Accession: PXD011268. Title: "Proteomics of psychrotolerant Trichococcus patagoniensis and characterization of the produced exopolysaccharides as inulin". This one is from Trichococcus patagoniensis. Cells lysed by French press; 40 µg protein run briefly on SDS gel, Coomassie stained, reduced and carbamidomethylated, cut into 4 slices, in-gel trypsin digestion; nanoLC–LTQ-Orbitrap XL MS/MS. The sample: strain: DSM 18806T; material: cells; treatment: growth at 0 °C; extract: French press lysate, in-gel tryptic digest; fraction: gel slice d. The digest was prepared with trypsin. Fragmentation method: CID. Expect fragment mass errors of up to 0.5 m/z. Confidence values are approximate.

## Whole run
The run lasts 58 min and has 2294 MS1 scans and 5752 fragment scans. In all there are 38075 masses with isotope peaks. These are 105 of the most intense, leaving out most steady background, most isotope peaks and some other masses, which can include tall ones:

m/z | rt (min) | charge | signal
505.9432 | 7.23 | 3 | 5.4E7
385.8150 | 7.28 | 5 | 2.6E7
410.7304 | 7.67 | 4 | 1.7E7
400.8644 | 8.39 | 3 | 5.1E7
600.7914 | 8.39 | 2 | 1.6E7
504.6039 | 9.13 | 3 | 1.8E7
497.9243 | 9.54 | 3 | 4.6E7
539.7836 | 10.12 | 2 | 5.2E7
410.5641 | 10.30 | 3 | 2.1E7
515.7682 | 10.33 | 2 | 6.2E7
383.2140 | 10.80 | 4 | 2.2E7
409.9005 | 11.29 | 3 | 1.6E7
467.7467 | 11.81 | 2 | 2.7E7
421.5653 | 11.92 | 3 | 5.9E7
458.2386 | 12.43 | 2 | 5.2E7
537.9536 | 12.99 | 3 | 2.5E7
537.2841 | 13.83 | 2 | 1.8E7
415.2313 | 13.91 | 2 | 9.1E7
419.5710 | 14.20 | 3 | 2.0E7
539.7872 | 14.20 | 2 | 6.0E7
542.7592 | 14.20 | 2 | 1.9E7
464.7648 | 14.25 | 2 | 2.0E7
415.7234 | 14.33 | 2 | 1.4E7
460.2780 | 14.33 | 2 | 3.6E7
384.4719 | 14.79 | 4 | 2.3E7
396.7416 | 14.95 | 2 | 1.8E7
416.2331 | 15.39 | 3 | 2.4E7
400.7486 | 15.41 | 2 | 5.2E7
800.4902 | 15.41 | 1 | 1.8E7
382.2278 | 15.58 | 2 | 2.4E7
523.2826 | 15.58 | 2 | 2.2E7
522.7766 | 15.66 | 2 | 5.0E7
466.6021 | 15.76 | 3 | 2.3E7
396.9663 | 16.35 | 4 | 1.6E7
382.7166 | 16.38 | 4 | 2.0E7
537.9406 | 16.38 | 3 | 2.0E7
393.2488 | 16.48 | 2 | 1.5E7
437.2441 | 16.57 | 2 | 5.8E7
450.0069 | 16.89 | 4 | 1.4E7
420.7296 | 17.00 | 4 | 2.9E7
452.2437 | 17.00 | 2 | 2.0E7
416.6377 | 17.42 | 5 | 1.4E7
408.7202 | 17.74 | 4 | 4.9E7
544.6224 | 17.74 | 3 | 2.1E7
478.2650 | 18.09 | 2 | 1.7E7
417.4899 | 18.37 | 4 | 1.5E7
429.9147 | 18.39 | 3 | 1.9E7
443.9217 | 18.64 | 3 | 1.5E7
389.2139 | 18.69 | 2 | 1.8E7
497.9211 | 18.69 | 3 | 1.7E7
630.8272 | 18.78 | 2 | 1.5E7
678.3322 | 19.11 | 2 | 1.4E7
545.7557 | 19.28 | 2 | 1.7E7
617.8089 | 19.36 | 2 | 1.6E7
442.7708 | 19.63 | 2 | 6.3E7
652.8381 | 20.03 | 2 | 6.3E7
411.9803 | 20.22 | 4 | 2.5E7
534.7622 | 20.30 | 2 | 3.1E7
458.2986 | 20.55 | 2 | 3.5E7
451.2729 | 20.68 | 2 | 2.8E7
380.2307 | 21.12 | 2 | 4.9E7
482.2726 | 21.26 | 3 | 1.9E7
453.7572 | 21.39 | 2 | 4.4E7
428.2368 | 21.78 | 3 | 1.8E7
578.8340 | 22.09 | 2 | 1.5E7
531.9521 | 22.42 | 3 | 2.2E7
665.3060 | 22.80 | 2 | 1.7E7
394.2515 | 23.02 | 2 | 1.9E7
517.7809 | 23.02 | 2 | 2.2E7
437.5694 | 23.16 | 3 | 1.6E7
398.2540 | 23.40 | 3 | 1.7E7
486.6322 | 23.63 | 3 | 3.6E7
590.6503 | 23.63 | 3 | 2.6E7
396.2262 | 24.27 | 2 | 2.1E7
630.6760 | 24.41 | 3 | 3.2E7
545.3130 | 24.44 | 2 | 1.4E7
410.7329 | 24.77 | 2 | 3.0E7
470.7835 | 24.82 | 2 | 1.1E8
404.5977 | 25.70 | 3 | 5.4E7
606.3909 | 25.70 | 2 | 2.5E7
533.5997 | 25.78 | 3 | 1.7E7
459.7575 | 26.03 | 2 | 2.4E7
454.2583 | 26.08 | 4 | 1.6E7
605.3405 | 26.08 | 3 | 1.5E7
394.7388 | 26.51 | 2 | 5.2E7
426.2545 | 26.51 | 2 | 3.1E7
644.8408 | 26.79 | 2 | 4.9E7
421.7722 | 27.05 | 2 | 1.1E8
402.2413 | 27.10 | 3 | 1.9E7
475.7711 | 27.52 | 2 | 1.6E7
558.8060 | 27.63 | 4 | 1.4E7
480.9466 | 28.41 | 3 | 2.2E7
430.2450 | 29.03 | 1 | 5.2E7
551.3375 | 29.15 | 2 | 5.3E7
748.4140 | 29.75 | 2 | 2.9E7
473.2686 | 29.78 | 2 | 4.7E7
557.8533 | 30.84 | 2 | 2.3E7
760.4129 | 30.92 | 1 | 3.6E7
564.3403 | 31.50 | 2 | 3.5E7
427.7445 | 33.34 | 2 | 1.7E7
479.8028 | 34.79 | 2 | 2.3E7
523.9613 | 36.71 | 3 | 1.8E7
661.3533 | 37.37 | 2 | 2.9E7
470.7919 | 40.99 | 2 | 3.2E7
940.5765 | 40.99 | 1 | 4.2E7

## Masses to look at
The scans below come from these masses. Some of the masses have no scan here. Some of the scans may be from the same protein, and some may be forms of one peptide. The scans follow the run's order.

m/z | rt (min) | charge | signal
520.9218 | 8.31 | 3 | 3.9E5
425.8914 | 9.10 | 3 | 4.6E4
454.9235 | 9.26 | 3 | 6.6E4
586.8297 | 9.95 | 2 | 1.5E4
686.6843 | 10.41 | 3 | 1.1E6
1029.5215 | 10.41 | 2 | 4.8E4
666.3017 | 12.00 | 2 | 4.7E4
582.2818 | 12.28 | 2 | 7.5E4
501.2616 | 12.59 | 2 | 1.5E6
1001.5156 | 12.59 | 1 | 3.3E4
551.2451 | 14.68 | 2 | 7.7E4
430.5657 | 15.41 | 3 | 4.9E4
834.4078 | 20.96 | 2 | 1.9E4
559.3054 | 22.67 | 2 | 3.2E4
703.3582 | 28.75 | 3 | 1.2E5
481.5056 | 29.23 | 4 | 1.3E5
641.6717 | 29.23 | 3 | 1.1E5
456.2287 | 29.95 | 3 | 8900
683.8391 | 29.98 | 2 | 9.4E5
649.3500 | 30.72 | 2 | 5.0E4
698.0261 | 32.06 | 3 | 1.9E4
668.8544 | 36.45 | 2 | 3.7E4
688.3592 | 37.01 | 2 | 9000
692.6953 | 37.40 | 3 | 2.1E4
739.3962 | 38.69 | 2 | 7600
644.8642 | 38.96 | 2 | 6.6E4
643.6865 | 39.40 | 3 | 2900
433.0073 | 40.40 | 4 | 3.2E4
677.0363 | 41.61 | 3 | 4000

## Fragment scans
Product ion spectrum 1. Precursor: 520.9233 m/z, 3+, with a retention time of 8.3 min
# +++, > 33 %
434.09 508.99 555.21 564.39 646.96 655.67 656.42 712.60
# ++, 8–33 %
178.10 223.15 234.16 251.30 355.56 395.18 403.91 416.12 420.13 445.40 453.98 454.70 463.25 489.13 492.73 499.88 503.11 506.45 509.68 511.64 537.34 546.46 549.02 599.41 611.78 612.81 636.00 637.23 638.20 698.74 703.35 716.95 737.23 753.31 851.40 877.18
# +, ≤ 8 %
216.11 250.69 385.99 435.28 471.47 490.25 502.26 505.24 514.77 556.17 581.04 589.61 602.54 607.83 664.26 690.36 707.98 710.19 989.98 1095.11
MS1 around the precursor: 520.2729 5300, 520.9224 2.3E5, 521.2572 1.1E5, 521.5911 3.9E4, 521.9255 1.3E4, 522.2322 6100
Fragment assignments: 434.09 [y4]; 549.02 [y5]; 636.00 [y6]; 737.23 [y7]; 851.40 [y8]; 655.67 [y12^2+]; 712.60 [y13^2+]; 581.04 [b5]; 710.19 [b6]; 355.56 [b6^2+]; 463.25 [b8^2+]; 506.45 [b9^2+]; 564.39 [b10^2+]; 664.26 [b12^2+]; 707.98 [b13^2+]; 216.11 [y2-18]; 416.12 [y4-18]; 703.35 [y13-18^2+]; 555.21 [b10-18^2+]; 698.74 [b13-18^2+]; 223.15 [a2]; 435.28 [y4 M+1]
Match: HISKDENTSDLSSK - 0.99
From: Beta-ketoacyl-[acyl-carrier-protein] synthase III (fabH, A0A2T5IKG6)

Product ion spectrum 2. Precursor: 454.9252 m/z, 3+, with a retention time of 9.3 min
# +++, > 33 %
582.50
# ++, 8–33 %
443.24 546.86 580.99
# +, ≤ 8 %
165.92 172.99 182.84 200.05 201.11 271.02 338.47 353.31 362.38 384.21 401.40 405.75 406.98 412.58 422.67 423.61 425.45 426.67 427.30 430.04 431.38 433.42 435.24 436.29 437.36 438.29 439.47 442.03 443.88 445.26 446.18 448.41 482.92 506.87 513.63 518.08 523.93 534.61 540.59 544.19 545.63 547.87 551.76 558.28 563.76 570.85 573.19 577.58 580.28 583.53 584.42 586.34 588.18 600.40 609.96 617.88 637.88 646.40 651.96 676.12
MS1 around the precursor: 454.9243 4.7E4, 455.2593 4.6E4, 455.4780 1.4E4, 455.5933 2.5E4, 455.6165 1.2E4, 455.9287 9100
Fragment assignments: 482.92 [y8^2+]; 546.86 [y9^2+]; 582.50 [y10^2+]; 646.40 [y11^2+]; 200.05 [b2]
Match: AQAQYIATGRRK - 0.98
From: Small ribosomal subunit protein uS9 (rpsI, A0A2T5IHG6)

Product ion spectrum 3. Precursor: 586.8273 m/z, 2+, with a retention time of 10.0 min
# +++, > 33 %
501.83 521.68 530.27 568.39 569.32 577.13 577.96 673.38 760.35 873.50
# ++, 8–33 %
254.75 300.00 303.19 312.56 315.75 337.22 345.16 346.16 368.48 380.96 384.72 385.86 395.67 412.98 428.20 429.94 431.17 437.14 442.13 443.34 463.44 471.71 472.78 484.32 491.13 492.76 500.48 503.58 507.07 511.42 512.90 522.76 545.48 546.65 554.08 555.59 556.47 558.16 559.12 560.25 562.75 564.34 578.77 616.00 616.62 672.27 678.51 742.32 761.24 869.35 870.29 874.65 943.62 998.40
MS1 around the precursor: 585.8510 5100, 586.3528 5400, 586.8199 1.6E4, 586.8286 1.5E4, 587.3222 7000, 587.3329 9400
Fragment assignments: 303.19 [y2]; 559.12 [y4]; 673.38 [y6]; 337.22 [y6^2+]; 760.35 [y7]; 873.50 [y8]; 437.14 [y8^2+]; 501.83 [y9^2+]; 530.27 [y10^2+]; 300.00 [b3]; 742.32 [b8]; 870.29 [b9]; 998.40 [b10]; 577.96 [precursor-18^2+]; 560.25 [y4 M+1]; 761.24 [y7 M+1]; 874.65 [y8 M+1]
Match: IGELSGGQKQR - 0.99
From: Zinc transport system ATP-binding protein (C8U37_10355, A0A2T5IPB9)

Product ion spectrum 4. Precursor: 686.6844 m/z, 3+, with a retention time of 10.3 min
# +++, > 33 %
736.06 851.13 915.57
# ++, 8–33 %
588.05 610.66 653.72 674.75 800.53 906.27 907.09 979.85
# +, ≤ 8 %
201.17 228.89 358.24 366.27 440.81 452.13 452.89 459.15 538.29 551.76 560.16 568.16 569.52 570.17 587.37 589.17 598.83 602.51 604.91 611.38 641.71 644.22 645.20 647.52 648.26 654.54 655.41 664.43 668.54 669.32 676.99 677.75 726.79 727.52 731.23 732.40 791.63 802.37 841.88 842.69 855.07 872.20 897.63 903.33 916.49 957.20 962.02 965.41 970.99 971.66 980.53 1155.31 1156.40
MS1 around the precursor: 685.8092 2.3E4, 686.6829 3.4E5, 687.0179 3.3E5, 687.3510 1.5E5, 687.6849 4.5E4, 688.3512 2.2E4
Fragment assignments: 587.37 [y6]; 644.22 [y7]; 731.23 [y8]; 602.51 [y13^2+]; 800.53 [y17^2+]; 851.13 [y18^2+]; 915.57 [y19^2+]; 610.66 [y19^3+]; 979.85 [y20^2+]; 653.72 [y20^3+]; 228.89 [b2]; 588.05 [b5]; 872.20 [b18^2+]; 726.79 [y16-18^2+]; 906.27 [y19-18^2+]; 736.06 [y16^2+ or b15^2+]; 589.17 [b5 M+1]; 645.20 [y7 M+1]; 732.40 [y8 M+1]
Match: VEETEPGIKGDTASGGSKPAK - 0.99
From: Elongation factor P (efp, A0A2T5IKH2)

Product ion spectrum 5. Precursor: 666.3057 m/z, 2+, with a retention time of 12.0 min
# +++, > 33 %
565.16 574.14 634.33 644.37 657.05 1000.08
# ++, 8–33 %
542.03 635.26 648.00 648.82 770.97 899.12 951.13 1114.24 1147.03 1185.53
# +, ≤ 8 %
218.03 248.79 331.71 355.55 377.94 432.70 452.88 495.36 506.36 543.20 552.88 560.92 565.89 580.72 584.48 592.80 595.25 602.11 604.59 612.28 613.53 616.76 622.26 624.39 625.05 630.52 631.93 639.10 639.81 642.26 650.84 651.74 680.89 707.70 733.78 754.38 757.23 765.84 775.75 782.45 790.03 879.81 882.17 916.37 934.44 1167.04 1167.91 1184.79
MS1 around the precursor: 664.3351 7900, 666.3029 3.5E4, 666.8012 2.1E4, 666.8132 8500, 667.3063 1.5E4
Fragment assignments: 218.03 [y2]; 770.97 [y6]; 899.12 [y7]; 1000.08 [y8]; 1147.03 [y9]; 574.14 [y9^2+]; 560.92 [b5]; 951.13 [b8]; 1114.24 [b9]; 1185.53 [b10]; 882.17 [y7-17]; 565.16 [y9-18^2+]; 657.05 [precursor-18^2+]
Match: AIM(ox)TQM(ox)ENYAK - 0.99
From: DegV family protein with EDD domain (C8U37_103182, A0A2T5IPP2)

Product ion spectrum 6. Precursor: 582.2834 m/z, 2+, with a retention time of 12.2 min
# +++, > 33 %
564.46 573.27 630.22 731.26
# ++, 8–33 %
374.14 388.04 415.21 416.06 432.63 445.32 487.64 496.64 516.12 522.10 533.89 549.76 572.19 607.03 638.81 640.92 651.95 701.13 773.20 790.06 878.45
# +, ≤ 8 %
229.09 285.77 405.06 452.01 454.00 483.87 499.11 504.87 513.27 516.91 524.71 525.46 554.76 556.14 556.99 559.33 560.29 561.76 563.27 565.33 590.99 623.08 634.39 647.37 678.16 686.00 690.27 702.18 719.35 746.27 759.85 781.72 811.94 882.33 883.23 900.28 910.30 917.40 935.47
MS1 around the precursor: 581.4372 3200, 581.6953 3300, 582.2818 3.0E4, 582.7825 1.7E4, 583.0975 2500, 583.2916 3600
Fragment assignments: 374.14 [y4]; 445.32 [y5]; 630.22 [y7]; 731.26 [y8]; 878.45 [y9]; 935.47 [y10]; 496.64 [y11^2+]; 719.35 [b8]; 790.06 [b9]; 556.14 [y6-17]; 917.40 [y10-18]; 415.21 [b5-18]; 416.06 [b5-17]; 516.12 [b6-18]; 701.13 [b8-18]; 773.20 [b9-17]; 900.28 [b11-18]; 405.06 [a5]
Match: NGGGFTGQAGAAR - 0.99
From: Small ribosomal subunit protein uS9 (rpsI, A0A2T5IHG6)

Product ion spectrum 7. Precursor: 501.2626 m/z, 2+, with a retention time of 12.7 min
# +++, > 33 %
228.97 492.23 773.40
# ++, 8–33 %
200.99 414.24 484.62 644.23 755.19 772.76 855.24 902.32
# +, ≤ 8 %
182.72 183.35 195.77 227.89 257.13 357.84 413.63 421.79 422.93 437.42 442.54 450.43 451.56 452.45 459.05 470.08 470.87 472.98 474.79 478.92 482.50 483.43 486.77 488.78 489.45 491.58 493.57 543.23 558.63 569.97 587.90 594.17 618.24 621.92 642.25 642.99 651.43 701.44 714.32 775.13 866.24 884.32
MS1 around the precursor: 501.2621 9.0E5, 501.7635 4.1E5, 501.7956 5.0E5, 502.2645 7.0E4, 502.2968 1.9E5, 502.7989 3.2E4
Fragment assignments: 414.24 [y4]; 543.23 [y5]; 644.23 [y6]; 773.40 [y7]; 902.32 [y8]; 451.56 [y8^2+]; 228.97 [b2]; 459.05 [b4]; 855.24 [b8]; 755.19 [y7-18]; 884.32 [y8-18]; 200.99 [a2]; 492.23 [precursor-18^2+]
Match: VEETEPGIK - 0.99
From: Elongation factor P (efp, A0A2T5IKH2)

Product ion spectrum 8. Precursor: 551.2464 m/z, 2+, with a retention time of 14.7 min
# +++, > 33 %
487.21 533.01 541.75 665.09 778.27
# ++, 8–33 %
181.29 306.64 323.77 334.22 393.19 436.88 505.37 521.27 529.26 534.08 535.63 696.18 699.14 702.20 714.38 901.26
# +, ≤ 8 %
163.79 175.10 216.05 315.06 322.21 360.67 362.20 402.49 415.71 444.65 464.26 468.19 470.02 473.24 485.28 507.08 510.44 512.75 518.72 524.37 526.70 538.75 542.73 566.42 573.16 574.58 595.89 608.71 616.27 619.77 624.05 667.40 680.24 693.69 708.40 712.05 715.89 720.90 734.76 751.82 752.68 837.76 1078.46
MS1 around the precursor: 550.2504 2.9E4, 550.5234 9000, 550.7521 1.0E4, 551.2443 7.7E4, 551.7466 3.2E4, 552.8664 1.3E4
Fragment assignments: 175.10 [y1]; 393.19 [y3]; 665.09 [y6]; 778.27 [y7]; 323.77 [b2]; 436.88 [b3]; 533.01 [b4-18]; 541.75 [precursor-18^2+]; 534.08 [b4-18 M+1]
Match: YC(cam)INSAAM(ox)R - 0.90
From: peptide-methionine (R)-S-oxide reductase (C8U37_10745, A0A2T5ILH7)

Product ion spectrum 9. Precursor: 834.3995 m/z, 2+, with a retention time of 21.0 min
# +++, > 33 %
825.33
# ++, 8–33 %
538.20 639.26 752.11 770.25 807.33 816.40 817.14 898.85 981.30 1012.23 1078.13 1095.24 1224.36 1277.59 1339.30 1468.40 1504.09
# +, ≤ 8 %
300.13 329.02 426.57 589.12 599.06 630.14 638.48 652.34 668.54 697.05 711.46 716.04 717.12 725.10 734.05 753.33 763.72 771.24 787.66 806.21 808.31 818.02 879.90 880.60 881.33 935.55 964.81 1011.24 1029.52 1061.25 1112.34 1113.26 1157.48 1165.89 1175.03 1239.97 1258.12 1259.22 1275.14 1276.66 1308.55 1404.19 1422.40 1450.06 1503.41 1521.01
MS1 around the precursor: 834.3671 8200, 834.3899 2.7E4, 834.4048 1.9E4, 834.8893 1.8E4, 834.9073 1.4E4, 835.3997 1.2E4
Fragment assignments: 538.20 [y4]; 639.26 [y5]; 752.11 [y6]; 981.30 [y8]; 1095.24 [y9]; 1224.36 [y10]; 1339.30 [y11]; 1468.40 [y12]; 329.02 [b3]; 1422.40 [b12]; 1011.24 [b9-18]; 1012.23 [b9-17]; 1112.34 [b10-18]; 1503.41 [b13-18]; 770.25 [y13^2+ or b7-18]; 825.33 [precursor-18^2+]
Match: QAEDENTQLTYEVK - 0.99
From: Cell division protein DivIC (C8U37_10342, A0A2T5IPB6)

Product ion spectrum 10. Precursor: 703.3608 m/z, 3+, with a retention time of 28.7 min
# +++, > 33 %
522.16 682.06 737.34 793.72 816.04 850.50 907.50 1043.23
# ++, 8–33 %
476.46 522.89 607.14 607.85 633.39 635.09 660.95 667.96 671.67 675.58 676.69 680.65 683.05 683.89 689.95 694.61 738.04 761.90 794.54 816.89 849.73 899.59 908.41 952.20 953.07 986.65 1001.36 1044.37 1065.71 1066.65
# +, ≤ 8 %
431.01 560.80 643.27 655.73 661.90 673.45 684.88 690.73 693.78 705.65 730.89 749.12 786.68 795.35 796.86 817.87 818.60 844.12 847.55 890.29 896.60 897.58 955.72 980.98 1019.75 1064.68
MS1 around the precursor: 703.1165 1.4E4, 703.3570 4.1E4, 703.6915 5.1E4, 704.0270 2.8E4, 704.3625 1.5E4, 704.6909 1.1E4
Fragment assignments: 633.39 [y6]; 1043.23 [y11]; 680.65 [y14^2+]; 737.34 [y15^2+]; 793.72 [y16^2+]; 850.50 [y17^2+]; 907.50 [y18^2+]; 635.09 [b5]; 952.20 [b8]; 522.16 [y11^2+ or b4]; 607.14 [y13^2+ or a5]; 953.07 [b8 M+1]; 1044.37 [y11 M+1]
Match: MM(diox)NLIIM(ox)GLPGAGKGTQAEK - 0.50 or M(diox)MNLIIM(ox)GLPGAGKGTQAEK - 0.35
From: Adenylate kinase (adk, A0A2T5IP74)

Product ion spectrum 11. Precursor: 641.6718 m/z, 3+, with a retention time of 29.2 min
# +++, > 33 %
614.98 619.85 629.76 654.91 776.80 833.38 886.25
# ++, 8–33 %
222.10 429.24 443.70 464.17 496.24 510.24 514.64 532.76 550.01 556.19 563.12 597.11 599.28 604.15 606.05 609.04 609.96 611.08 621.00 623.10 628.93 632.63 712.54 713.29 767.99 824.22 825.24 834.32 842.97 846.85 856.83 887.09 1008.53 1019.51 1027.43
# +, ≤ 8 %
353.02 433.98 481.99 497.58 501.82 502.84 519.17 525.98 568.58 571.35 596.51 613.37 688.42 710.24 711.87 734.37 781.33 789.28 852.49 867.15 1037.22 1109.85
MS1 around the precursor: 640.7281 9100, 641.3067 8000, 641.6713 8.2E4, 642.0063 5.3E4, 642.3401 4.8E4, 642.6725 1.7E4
Fragment assignments: 688.42 [y5]; 789.28 [y6]; 886.25 [y7]; 604.15 [y10^2+]; 654.91 [y11^2+]; 712.54 [y12^2+]; 776.80 [y13^2+]; 833.38 [y14^2+]; 519.17 [b9^2+]; 1019.51 [b9-18]; 510.24 [b9-18^2+]; 556.19 [y9^2+ or y14^3+]; 767.99 [b13^2+ or y13-18^2+]; 887.09 [y7 M+1]
Match: EKIEDTPSHPTWLITR - 0.99
From: Transcriptional regulatory protein WalR (C8U37_11756, A0A2T5IF72)

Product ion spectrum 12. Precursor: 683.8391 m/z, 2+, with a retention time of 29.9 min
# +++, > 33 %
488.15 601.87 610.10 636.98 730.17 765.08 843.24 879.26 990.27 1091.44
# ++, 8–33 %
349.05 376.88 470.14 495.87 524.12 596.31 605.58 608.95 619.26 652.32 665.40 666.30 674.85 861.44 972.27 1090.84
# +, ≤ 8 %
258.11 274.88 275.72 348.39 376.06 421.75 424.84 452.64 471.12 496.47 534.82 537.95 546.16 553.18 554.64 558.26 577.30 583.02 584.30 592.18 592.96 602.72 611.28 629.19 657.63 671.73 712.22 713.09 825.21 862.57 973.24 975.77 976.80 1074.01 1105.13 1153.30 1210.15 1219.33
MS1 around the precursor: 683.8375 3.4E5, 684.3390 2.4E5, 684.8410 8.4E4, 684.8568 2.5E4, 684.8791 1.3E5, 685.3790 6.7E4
Fragment assignments: 488.15 [y4]; 601.87 [y5]; 730.17 [y6]; 843.24 [y7]; 990.27 [y8]; 1153.30 [y9]; 577.30 [y9^2+]; 605.58 [y10^2+]; 376.88 [b4]; 524.12 [b5]; 636.98 [b6]; 765.08 [b7]; 879.26 [b8]; 1091.44 [b10]; 1219.33 [b11]; 610.10 [b11^2+]; 470.14 [y4-18]; 712.22 [y6-18]; 825.21 [y7-18]; 972.27 [y8-18]; 619.26 [b6-18]; 861.44 [b8-18]; 349.05 [a4]; 495.87 [y8^2+ or a5]; 674.85 [precursor-18^2+]; 602.72 [y5 M+1]; 862.57 [b8-18 M+1]
Match: GVGYFLKNPDQE - 0.99
From: Transcriptional regulatory protein WalR (C8U37_11756, A0A2T5IF72)

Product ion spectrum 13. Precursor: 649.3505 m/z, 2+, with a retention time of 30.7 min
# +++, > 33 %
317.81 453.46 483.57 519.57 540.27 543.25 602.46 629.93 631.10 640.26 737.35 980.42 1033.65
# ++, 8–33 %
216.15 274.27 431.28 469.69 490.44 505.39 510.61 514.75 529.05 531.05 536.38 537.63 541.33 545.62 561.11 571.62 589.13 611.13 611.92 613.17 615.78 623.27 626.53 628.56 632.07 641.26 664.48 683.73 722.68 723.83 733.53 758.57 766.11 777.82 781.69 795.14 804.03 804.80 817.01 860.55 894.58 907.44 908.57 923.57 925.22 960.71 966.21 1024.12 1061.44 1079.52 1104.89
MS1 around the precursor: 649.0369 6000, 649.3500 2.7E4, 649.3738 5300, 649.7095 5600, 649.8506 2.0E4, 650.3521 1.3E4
Fragment assignments: 274.27 [y2]; 536.38 [y4]; 737.35 [y6]; 980.42 [y9]; 1079.52 [y10]; 540.27 [y10^2+]; 317.81 [b3]; 561.11 [b6]; 925.22 [b9]; 1061.44 [y10-18]; 543.25 [b6-18]; 907.44 [b9-18]; 640.26 [precursor-18^2+]; 908.57 [b9-18 M+1]
Match: AFVGSVSNYVVR - 0.99
From: Universal stress protein (C8U37_1294, A0A2T5I947)

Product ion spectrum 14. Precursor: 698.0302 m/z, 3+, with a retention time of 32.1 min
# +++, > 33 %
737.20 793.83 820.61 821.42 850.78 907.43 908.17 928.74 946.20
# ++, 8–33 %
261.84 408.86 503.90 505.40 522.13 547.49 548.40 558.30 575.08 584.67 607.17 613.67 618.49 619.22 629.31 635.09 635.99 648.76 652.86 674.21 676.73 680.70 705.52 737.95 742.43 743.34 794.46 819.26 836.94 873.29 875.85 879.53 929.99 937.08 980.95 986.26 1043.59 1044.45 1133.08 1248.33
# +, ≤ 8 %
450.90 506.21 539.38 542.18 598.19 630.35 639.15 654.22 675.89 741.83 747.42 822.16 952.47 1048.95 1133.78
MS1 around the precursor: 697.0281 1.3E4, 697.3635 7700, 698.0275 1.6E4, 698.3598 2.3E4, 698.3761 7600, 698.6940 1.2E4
Fragment assignments: 946.20 [y10]; 1043.59 [y11]; 522.13 [y11^2+]; 607.17 [y13^2+]; 680.70 [y14^2+]; 737.20 [y15^2+]; 793.83 [y16^2+]; 850.78 [y17^2+]; 907.43 [y18^2+]; 980.95 [y19^2+]; 619.22 [b5]; 879.53 [b7]; 873.29 [b17^2+]; 558.30 [y5-18]; 598.19 [y13-18^2+]; 1044.45 [y11 M+1]
Match: MM(ox)NLIIM(ox)GLPGAGKGTQAEK - 0.85 or M(ox)MNLIIM(ox)GLPGAGKGTQAEK - 0.15
From: Adenylate kinase (adk, A0A2T5IP74)

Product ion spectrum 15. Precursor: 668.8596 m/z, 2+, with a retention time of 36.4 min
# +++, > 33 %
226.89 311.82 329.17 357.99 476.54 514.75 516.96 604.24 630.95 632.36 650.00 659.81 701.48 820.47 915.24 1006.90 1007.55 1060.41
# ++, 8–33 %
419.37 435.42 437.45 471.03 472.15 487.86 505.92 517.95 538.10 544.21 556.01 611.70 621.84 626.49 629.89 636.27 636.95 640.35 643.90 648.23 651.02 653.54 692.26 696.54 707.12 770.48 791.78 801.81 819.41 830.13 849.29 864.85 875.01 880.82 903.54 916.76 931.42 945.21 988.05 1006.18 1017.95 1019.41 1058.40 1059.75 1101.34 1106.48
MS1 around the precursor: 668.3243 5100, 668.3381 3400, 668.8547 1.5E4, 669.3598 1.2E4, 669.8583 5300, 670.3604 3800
Fragment assignments: 701.48 [y7]; 1060.41 [y10]; 636.27 [b5]; 707.12 [b6]; 820.47 [b7]; 659.81 [precursor-18^2+]
Match: YLDDEAISVLAK - 0.99
From: Calcineurin-like phosphoesterase domain-containing protein (C8U37_11042, A0A2T5IJX7)

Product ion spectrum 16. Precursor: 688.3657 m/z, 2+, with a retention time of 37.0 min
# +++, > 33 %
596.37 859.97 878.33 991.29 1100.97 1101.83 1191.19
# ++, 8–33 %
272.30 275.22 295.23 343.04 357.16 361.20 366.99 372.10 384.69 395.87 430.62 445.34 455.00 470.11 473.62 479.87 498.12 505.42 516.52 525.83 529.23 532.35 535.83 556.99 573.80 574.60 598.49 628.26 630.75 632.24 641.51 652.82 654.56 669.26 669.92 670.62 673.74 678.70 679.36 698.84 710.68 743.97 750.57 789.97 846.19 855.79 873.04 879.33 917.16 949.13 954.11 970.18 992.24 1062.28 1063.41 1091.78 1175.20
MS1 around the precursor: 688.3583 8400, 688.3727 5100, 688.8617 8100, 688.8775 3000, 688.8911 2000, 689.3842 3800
Fragment assignments: 275.22 [y2]; 632.24 [y5]; 878.33 [y7]; 991.29 [y8]; 1062.28 [y9]; 1191.19 [y10]; 596.37 [y10^2+]; 652.82 [y11^2+]; 498.12 [b5]; 873.04 [b8]; 372.10 [y3-18]; 366.99 [b4-18]; 470.11 [a5]; 679.36 [precursor-18^2+]; 879.33 [y7 M+1]; 992.24 [y8 M+1]
Match: ALEAIMDELDKK - 0.99
From: Adenylate kinase (adk, A0A2T5IP74)

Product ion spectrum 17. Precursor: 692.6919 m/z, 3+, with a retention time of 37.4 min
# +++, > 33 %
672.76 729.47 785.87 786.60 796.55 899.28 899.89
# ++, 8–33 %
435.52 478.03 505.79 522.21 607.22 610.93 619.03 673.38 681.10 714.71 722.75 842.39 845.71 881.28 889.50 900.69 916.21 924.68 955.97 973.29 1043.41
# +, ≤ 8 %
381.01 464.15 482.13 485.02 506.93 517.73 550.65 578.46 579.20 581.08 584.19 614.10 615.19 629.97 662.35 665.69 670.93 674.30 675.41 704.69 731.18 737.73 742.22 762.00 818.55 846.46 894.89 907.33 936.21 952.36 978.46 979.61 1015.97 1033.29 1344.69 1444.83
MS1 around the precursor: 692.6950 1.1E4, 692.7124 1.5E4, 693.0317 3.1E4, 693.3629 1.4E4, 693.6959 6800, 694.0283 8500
Against scan 14, this peptide measures about 16.01 Da lighter. Recurring here: scan 14's b5, y11, y11^2+ and y13^2+. Moved by the same mass, divided by the ion's charge: that scan's y14^2+ to 672.76, y15^2+ to 729.47, y16^2+ to 785.87, y17^2+ to 842.39, y18^2+ to 899.28.
Fragment assignments: 381.01 [y7^2+]; 889.50 [y9]; 1043.41 [y11]; 522.21 [y11^2+]; 607.22 [y13^2+]; 1344.69 [y14]; 672.76 [y14^2+]; 729.47 [y15^2+]; 785.87 [y16^2+]; 842.39 [y17^2+]; 899.28 [y18^2+]; 973.29 [y19^2+]; 505.79 [b4]; 619.03 [b5]; 1033.29 [b9]; 722.75 [b14^2+]; 615.19 [y6-18]; 478.03 [a4]; 506.93 [b4 M+1]
Match: MM(ox)NLIIMGLPGAGKGTQAEK - 0.80 or M(ox)MNLIIMGLPGAGKGTQAEK - 0.20
From: Adenylate kinase (adk, A0A2T5IP74)

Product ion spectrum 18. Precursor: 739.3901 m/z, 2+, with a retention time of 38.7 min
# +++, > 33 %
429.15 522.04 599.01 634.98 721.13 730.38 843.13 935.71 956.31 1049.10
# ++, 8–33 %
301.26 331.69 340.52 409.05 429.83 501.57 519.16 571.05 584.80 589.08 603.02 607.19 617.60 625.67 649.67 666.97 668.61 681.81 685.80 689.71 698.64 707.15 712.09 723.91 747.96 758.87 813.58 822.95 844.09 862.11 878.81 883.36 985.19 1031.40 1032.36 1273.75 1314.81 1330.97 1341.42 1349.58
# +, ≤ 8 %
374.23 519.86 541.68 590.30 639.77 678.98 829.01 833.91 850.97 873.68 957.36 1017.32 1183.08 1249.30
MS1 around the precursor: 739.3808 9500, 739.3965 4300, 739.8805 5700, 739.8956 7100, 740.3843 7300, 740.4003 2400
Fragment assignments: 429.15 [y5]; 599.01 [y7]; 843.13 [y9]; 956.31 [y10]; 409.05 [b3]; 522.04 [b4]; 634.98 [b5]; 747.96 [b6]; 1049.10 [b9]; 862.11 [b7-17]; 1031.40 [b9-18]; 607.19 [a5]; 730.38 [precursor-18^2+]; 844.09 [y9 M+1]; 957.36 [y10 M+1]
Match: M(ox)M(ox)NLIIMGLPGAGK - 0.99
From: Adenylate kinase (adk, A0A2T5IP74)

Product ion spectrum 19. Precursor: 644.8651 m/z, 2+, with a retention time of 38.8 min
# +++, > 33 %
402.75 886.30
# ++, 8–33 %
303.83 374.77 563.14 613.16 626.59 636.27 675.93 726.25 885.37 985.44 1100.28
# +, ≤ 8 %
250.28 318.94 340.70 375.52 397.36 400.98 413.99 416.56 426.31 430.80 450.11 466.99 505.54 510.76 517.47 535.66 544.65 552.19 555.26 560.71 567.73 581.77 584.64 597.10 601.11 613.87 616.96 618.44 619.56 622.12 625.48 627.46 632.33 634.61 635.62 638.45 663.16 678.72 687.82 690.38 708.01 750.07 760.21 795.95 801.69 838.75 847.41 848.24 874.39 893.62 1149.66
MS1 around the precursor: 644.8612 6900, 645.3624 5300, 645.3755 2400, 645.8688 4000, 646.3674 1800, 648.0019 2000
Fragment assignments: 318.94 [y3]; 563.14 [y5]; 675.93 [y6]; 886.30 [y8]; 985.44 [y9]; 1100.28 [y10]; 303.83 [b3]; 402.75 [b4]; 613.16 [b6]; 726.25 [b7]; 413.99 [y4-18]; 374.77 [a4]
Match: TSDVPIIMLTAK - 0.95
From: Transcriptional regulatory protein WalR (C8U37_11756, A0A2T5IF72)

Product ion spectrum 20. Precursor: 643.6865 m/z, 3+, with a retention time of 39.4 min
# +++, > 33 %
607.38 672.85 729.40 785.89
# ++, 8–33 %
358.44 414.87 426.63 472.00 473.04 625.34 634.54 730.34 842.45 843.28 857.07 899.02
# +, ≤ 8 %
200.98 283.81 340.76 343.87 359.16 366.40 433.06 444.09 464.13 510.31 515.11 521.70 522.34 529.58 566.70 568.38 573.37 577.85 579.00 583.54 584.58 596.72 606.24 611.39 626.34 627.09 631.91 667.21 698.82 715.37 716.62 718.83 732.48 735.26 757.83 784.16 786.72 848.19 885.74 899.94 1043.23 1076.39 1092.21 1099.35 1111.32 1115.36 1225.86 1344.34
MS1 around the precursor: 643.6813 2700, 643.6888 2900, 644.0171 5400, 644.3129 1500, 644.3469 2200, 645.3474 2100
Compared with scan 14, this peptide measures about 163.03 Da lighter. Recurring here: scan 14's y11, y11^2+ and y13^2+. Shifted by that mass, divided by the ion's charge: scan 14's y19^2+ to 899.02 (y18^2+ here).
Fragment assignments: 1043.23 [y11]; 522.34 [y11^2+]; 607.38 [y13^2+]; 672.85 [y14^2+]; 729.40 [y15^2+]; 785.89 [y16^2+]; 842.45 [y17^2+]; 899.02 [y18^2+]; 472.00 [b4]; 358.44 [b6^2+]; 1111.32 [b11]
Match: MNLIIMGLPGAGKGTQAEK - 0.99
From: Adenylate kinase (adk, A0A2T5IP74)

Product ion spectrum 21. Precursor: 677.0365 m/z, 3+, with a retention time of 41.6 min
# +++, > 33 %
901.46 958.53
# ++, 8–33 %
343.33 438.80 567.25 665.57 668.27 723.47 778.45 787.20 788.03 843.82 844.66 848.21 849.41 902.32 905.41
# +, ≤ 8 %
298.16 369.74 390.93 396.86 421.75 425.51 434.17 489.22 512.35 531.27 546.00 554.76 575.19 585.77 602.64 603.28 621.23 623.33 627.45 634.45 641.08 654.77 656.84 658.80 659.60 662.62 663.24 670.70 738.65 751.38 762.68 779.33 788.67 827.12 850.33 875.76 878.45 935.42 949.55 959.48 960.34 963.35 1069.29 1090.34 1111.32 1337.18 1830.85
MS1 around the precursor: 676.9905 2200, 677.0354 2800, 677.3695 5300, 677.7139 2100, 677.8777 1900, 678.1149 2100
Fragment assignments: 751.38 [y6]; 848.21 [y7]; 489.22 [y8^2+]; 546.00 [y9^2+]; 602.64 [y10^2+]; 658.80 [y11^2+]; 723.47 [y12^2+]; 787.20 [y13^2+]; 843.82 [y14^2+]; 901.46 [y15^2+]; 958.53 [y16^2+]; 343.33 [b3]; 778.45 [y13-18^2+]; 949.55 [y16-18^2+]; 567.25 [b5-17]; 849.41 [y7 M+1]
Match: LNDLQEIILEPNFTNKK - 0.99
From: Uncharacterized protein DUF1788 (C8U37_11464, A0A2T5IHM1)

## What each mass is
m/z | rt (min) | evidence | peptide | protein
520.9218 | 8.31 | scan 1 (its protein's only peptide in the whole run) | HISKDENTSDLSSK | fabH (rests on one peptide)
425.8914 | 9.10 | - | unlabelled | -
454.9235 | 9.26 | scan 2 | AQAQYIATGRRK | rpsI
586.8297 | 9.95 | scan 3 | IGELSGGQKQR | Zinc transport system ATP-binding protein (A0A2T5IPB9)
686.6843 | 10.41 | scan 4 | VEETEPGIKGDTASGGSKPAK | efp
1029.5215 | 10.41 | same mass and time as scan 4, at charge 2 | VEETEPGIKGDTASGGSKPAK | efp
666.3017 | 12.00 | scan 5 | AIM(ox)TQM(ox)ENYAK | DegV family protein with EDD domain (A0A2T5IPP2)
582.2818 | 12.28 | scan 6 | NGGGFTGQAGAAR | rpsI
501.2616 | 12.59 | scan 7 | VEETEPGIK | efp
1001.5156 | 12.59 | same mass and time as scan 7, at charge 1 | VEETEPGIK | efp
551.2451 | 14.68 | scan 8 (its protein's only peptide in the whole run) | YC(cam)INSAAM(ox)R | peptide-methionine (R)-S-oxide reductase (A0A2T5ILH7) (rests on one peptide)
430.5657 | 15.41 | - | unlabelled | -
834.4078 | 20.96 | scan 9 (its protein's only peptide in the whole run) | QAEDENTQLTYEVK | Cell division protein DivIC (A0A2T5IPB6) (rests on one peptide)
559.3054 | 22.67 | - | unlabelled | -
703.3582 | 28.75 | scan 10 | MM(diox)NLIIM(ox)GLPGAGKGTQAEK (site uncertain) | adk
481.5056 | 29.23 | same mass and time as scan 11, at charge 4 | EKIEDTPSHPTWLITR | Transcriptional regulatory protein WalR (A0A2T5IF72)
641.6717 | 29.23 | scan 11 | EKIEDTPSHPTWLITR | Transcriptional regulatory protein WalR (A0A2T5IF72)
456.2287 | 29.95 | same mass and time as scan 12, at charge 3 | GVGYFLKNPDQE | Transcriptional regulatory protein WalR (A0A2T5IF72)
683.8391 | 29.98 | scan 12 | GVGYFLKNPDQE | Transcriptional regulatory protein WalR (A0A2T5IF72)
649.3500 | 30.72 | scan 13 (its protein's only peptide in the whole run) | AFVGSVSNYVVR | Universal stress protein (A0A2T5I947) (rests on one peptide)
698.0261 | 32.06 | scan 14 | MM(ox)NLIIM(ox)GLPGAGKGTQAEK (site uncertain) | adk
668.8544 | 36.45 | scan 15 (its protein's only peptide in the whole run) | YLDDEAISVLAK | Calcineurin-like phosphoesterase domain-containing protein (A0A2T5IJX7) (rests on one peptide)
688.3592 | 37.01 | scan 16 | ALEAIMDELDKK | adk
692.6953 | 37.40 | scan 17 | MM(ox)NLIIMGLPGAGKGTQAEK (site uncertain) | adk
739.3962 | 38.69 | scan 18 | M(ox)M(ox)NLIIMGLPGAGK | adk
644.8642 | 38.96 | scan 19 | TSDVPIIMLTAK | Transcriptional regulatory protein WalR (A0A2T5IF72)
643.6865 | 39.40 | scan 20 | MNLIIMGLPGAGKGTQAEK | adk
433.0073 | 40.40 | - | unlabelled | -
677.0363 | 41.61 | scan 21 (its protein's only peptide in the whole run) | LNDLQEIILEPNFTNKK | Uncharacterized protein DUF1788 (A0A2T5IHM1) (rests on one peptide)

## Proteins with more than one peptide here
- Scans 2 and 6: 2 peptides of Small ribosomal subunit protein uS9 (rpsI, A0A2T5IHG6). These scans cover residues 2-13 and 68-80 of its 130 residues.
- Scans 4 and 7: 2 peptides of Elongation factor P (efp, A0A2T5IKH2). These scans cover residues 133-153 of its 185 residues.
- Scans 10, 14, 16, 17, 18 and 20: 4 peptides of Adenylate kinase (adk, A0A2T5IP74). These scans cover residues 1-20 and 96-107 of its 215 residues.
- Scans 11, 12 and 19: 3 peptides of Transcriptional regulatory protein WalR (C8U37_11756, A0A2T5IF72). These scans cover residues 70-81, 207-222 and 224-235 of its 235 residues.